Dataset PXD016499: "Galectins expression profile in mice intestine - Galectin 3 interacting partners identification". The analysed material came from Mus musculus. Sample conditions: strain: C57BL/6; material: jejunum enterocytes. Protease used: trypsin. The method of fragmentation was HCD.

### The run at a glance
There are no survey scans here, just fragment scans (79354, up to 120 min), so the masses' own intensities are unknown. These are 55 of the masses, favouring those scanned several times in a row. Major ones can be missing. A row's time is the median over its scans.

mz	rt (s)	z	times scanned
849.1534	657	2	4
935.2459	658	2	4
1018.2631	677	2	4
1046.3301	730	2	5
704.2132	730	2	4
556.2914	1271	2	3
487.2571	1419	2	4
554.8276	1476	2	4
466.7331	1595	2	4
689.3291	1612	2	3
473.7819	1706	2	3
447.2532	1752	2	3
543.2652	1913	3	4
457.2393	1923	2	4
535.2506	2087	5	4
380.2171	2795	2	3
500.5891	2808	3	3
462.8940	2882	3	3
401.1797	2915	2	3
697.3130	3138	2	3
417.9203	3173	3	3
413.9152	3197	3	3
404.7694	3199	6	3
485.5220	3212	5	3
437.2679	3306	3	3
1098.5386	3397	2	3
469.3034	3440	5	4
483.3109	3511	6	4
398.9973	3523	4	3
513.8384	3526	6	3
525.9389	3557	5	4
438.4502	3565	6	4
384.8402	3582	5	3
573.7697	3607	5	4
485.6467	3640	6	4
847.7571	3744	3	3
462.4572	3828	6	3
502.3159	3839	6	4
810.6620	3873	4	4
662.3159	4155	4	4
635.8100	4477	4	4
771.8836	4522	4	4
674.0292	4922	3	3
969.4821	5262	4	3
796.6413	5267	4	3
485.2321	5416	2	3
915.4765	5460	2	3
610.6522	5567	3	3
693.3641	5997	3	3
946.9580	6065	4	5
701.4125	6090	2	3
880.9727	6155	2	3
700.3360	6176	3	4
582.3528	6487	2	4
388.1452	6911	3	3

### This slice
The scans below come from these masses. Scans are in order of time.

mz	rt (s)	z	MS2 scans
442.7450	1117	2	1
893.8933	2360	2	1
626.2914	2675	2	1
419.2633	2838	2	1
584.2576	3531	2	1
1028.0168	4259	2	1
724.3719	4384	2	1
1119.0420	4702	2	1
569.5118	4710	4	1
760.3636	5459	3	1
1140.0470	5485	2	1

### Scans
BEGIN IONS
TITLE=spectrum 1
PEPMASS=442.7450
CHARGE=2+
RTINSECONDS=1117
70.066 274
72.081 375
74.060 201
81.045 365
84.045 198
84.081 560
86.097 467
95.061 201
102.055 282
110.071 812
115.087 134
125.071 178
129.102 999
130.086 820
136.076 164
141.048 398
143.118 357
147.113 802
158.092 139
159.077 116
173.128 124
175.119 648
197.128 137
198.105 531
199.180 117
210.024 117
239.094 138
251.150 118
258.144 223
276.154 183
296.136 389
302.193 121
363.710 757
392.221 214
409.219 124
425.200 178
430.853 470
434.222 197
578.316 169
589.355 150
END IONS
Labelled peaks: 147.113 -> y1, 276.154 -> y2, 589.355 -> y5, 363.710 -> y6^2, 392.221 -> y7^2, 159.077 -> b2, 296.136 -> b3, 409.219 -> b4, 129.102 -> y1-18, 130.086 -> y1-17, 258.144 -> y2-18, 74.060 -> a1, 251.150 -> int HI, 72.081 -> imm V, 84.045 -> imm E-18, 84.081 -> imm K-17, 86.097 -> imm L/I, 102.055 -> imm E, 110.071 -> imm H
Assignment: TGHITVEK
Certainty: 99%
Also possible: -

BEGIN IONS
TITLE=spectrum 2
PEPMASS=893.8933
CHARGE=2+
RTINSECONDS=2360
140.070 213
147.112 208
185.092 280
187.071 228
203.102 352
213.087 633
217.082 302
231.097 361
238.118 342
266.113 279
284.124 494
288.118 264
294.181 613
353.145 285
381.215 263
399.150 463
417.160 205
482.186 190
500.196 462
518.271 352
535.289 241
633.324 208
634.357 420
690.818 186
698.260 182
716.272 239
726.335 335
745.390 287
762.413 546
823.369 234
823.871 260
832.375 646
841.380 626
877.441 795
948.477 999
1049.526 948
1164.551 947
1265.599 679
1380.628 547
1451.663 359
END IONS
Labelled peaks: 147.112 -> y1, 294.181 -> y2, 381.215 -> y3, 231.097 -> b2, 417.160 -> b4, 213.087 -> b2-18, 284.124 -> b3-18, 399.150 -> b4-18, 500.196 -> b5-18, 716.272 -> b7-18, 203.102 -> a2, 288.118 -> int TAD
Assignment: ETADTDTADQVM(cam)ASFK
Certainty: 35%
Also possible: something else, 65%

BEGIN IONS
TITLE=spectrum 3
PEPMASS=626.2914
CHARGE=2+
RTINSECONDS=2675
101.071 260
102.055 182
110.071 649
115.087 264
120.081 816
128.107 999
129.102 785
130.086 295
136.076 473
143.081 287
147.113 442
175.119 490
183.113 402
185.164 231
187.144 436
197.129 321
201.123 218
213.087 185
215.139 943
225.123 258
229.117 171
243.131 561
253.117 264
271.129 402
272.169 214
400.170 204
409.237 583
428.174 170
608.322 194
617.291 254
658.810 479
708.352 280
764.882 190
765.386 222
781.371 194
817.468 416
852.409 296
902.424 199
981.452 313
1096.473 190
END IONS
Labelled peaks: 147.113 -> y1, 781.371 -> y6, 852.409 -> y7, 981.452 -> y8, 1096.473 -> y9, 271.129 -> b2, 400.170 -> b3, 129.102 -> y1-18, 130.086 -> y1-17, 253.117 -> b2-18, 128.107 -> a1, 243.131 -> a2, 617.291 -> prec-18^2, 102.055 -> imm E, 120.081 -> imm F
Assignment: (ac)-LDEAEDDFKK
Certainty: 80%
Also possible: something else, 20%

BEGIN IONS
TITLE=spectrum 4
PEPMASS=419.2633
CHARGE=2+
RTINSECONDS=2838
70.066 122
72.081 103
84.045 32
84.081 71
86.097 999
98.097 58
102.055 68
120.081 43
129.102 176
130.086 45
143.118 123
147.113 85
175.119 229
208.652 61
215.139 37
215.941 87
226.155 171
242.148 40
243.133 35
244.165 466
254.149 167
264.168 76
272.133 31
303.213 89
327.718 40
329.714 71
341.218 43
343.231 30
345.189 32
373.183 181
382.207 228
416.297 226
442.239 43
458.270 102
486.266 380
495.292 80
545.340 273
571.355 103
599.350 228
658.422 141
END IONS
Labelled peaks: 147.113 -> y1, 244.165 -> y2, 343.231 -> y3, 254.149 -> b2, 382.207 -> b3, 495.292 -> b4, 129.102 -> y1-18, 130.086 -> y1-17, 98.097 -> a1, 226.155 -> a2, 242.148 -> int QL, 341.218 -> int QLV, 70.066 -> imm P, 72.081 -> imm V, 84.045 -> imm Q-17, 84.081 -> imm K-17, 86.097 -> imm L/I
Assignment: (+26)-VQQLVPK
Certainty: 90%
Also possible: -

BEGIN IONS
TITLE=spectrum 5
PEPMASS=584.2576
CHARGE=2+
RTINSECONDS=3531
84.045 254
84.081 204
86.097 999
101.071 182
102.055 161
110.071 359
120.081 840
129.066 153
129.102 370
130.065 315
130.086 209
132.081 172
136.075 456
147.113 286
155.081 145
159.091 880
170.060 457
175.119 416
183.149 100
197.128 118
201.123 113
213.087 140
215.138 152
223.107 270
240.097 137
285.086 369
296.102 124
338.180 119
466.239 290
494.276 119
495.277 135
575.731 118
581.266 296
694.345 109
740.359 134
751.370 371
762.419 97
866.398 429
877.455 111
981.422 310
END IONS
Labelled peaks: 175.119 -> y1, 338.180 -> y2, 466.239 -> y3, 581.266 -> y4, 694.345 -> y5, 751.370 -> y6, 866.398 -> y7, 981.422 -> y8, 84.045 -> imm Q-17, 86.097 -> imm L/I, 101.071 -> imm Q, 136.075 -> imm Y, 159.091 -> imm W
Assignment: WDDGLDQYR
Certainty: 99%
Also possible: -

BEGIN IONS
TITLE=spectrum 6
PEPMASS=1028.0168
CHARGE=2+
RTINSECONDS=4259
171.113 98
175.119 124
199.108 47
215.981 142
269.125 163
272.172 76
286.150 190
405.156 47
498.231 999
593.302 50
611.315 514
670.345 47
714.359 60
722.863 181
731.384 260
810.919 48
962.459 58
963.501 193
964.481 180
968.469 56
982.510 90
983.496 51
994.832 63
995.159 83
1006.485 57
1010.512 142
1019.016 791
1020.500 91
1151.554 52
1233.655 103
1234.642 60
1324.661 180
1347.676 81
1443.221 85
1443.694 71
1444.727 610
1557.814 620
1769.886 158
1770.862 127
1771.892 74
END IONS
Labelled peaks: 175.119 -> y1, 731.384 -> y6, 1151.554 -> y9, 1347.676 -> y11, 1444.727 -> y12, 722.863 -> y12^2, 1557.814 -> y13, 1769.886 -> y15, 963.501 -> y16^2, 286.150 -> b2, 498.231 -> b4, 611.315 -> b5, 1324.661 -> b11, 405.156 -> y3-17, 714.359 -> y6-17, 269.125 -> b2-17, 593.302 -> b5-18, 1019.016 -> prec-18^2
Assignment: ERPDLPPVQYEPVLC(cam)SR
Certainty: 99%
Also possible: -

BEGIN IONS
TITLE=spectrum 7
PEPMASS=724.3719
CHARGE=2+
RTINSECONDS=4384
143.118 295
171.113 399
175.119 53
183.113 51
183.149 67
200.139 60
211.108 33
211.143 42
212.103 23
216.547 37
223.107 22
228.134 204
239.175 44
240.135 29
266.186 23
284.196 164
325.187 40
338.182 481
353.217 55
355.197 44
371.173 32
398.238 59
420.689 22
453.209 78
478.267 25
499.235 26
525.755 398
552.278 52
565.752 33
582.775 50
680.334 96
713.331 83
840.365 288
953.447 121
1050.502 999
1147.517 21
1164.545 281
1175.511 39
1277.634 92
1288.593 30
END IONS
Labelled peaks: 175.119 -> y1, 338.182 -> y2, 453.209 -> y3, 552.278 -> y4, 680.334 -> y5, 840.365 -> y6, 420.689 -> y6^2, 953.447 -> y7, 1050.502 -> y8, 525.755 -> y8^2, 1164.545 -> y9, 582.775 -> y9^2, 1277.634 -> y10, 171.113 -> b2, 284.196 -> b3, 398.238 -> b4, 1147.517 -> y9-17, 266.186 -> b3-18, 478.267 -> b5-17, 143.118 -> a2, 183.149 -> int PL-28, 200.139 -> int LN-28, 211.143 -> int PL, 212.103 -> int NP, 228.134 -> int LN, 325.187 -> int LNP, 371.173 -> int PLC(cam), 499.235 -> int PLC(cam)Q, 713.331 -> int PLC(cam)QVD
Assignment: AVLNPLC(cam)QVDYR
Certainty: 99%
Also possible: -

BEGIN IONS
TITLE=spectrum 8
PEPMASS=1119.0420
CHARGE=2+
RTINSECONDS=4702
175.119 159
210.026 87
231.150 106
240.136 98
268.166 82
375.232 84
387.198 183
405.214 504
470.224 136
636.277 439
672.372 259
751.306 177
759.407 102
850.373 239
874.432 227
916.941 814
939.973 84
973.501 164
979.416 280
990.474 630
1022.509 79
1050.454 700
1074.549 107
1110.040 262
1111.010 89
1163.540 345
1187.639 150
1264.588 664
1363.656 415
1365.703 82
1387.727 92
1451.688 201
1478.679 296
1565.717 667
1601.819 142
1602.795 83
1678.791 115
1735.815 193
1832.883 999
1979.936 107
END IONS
Labelled peaks: 175.119 -> y1, 636.277 -> y5, 751.306 -> y6, 850.373 -> y7, 979.416 -> y8, 1050.454 -> y9, 1163.540 -> y10, 1264.588 -> y11, 1363.656 -> y12, 1478.679 -> y13, 1565.717 -> y14, 1678.791 -> y15, 1735.815 -> y16, 1832.883 -> y17, 916.941 -> y17^2, 1979.936 -> y18, 990.474 -> y18^2, 405.214 -> b3, 672.372 -> b6, 759.407 -> b7, 874.432 -> b8, 973.501 -> b9, 1074.549 -> b10, 1187.639 -> b11, 1601.819 -> b15, 240.136 -> b2-18, 1110.040 -> prec-18^2, 268.166 -> int PGL, 470.224 -> int PGLSD
Assignment: KEFPGLSDVTIAEVDC(cam)TAER
Certainty: 99%
Also possible: -

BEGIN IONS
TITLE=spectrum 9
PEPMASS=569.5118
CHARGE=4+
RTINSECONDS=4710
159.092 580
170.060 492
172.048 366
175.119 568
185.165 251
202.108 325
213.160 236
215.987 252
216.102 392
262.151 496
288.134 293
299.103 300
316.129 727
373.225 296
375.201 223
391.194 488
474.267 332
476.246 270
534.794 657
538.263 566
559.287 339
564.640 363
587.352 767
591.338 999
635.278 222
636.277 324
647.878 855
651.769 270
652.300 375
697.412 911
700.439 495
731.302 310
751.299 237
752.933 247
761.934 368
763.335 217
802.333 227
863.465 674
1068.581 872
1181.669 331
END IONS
Labelled peaks: 175.119 -> y1, 375.201 -> y3, 476.246 -> y4, 636.277 -> y5, 751.299 -> y6, 651.769 -> y11^2, 802.333 -> y14^2, 559.287 -> b5
Assignment: KEFPGLSDVTIAEVDC(cam)TAER + a calcium ion in place of two protons (+37.947 Da) (site open)
Certainty: 40%
Also possible: something else, 60%

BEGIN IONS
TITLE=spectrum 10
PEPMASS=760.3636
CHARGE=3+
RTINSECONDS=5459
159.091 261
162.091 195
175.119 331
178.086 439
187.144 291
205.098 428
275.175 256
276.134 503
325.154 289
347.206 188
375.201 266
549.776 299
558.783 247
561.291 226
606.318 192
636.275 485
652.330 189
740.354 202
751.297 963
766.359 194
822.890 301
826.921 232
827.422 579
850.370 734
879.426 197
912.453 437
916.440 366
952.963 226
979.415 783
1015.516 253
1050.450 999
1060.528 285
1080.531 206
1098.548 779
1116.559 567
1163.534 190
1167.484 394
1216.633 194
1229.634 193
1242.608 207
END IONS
Labelled peaks: 175.119 -> y1, 375.201 -> y3, 636.275 -> y5, 751.297 -> y6, 850.370 -> y7, 979.415 -> y8, 1050.450 -> y9, 1163.534 -> y10, 916.440 -> b8, 1015.516 -> b9, 1116.559 -> b10, 558.783 -> b10^2, 1229.634 -> b11, 952.963 -> b17^2, 1098.548 -> b10-18, 549.776 -> b10-18^2, 606.318 -> b11-18^2
Assignment: (ac)-KEFPGLSDVTIAEVDC(cam)TAER
Certainty: 40%
Also possible: something else, 60%

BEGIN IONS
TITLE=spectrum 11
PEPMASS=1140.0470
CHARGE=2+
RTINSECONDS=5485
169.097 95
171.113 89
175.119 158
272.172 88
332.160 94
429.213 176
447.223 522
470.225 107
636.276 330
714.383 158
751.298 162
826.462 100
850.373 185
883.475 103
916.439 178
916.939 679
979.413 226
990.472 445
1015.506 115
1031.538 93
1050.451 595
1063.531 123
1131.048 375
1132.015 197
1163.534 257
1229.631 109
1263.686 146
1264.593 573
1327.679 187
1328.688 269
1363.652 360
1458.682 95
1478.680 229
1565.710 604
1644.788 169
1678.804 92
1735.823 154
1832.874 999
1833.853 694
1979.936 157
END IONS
Relative to scan 8, the neutral mass is about 42.01 Da heavier. The peaks in common include that scan's y13, y14, y15, y16, y17, y17^2, y18 and y18^2. Shifted by that mass: that scan's b3 to 447.223, b6 to 714.383, b8 to 916.439, b9 to 1015.506, b11 to 1229.631.
Labelled peaks: 175.119 -> y1, 636.276 -> y5, 751.298 -> y6, 850.373 -> y7, 979.413 -> y8, 1050.451 -> y9, 1163.534 -> y10, 1264.593 -> y11, 1363.652 -> y12, 1478.680 -> y13, 1565.710 -> y14, 1678.804 -> y15, 1735.823 -> y16, 1832.874 -> y17, 916.939 -> y17^2, 1979.936 -> y18, 990.472 -> y18^2, 171.113 -> b1, 447.223 -> b3, 714.383 -> b6, 916.439 -> b8, 1015.506 -> b9, 1229.631 -> b11, 429.213 -> b3-18, 1131.048 -> prec-18^2, 470.225 -> int PGLSD
Assignment: (ac)-KEFPGLSDVTIAEVDC(cam)TAER
Certainty: 90%
Also possible: -

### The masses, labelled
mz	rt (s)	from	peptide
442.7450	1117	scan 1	TGHITVEK
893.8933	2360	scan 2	ETADTDTADQVM(cam)ASFK (only a guess)
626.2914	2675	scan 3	(ac)-LDEAEDDFKK (uncertain)
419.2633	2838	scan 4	(+26)-VQQLVPK
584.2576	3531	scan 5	WDDGLDQYR
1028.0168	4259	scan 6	ERPDLPPVQYEPVLC(cam)SR
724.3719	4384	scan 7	AVLNPLC(cam)QVDYR
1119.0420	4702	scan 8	KEFPGLSDVTIAEVDC(cam)TAER
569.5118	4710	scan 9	KEFPGLSDVTIAEVDC(cam)TAER + a calcium ion in place of two protons (+37.947 Da) (site open) (only a guess)
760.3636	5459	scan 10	(ac)-KEFPGLSDVTIAEVDC(cam)TAER (only a guess)
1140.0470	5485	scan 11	(ac)-KEFPGLSDVTIAEVDC(cam)TAER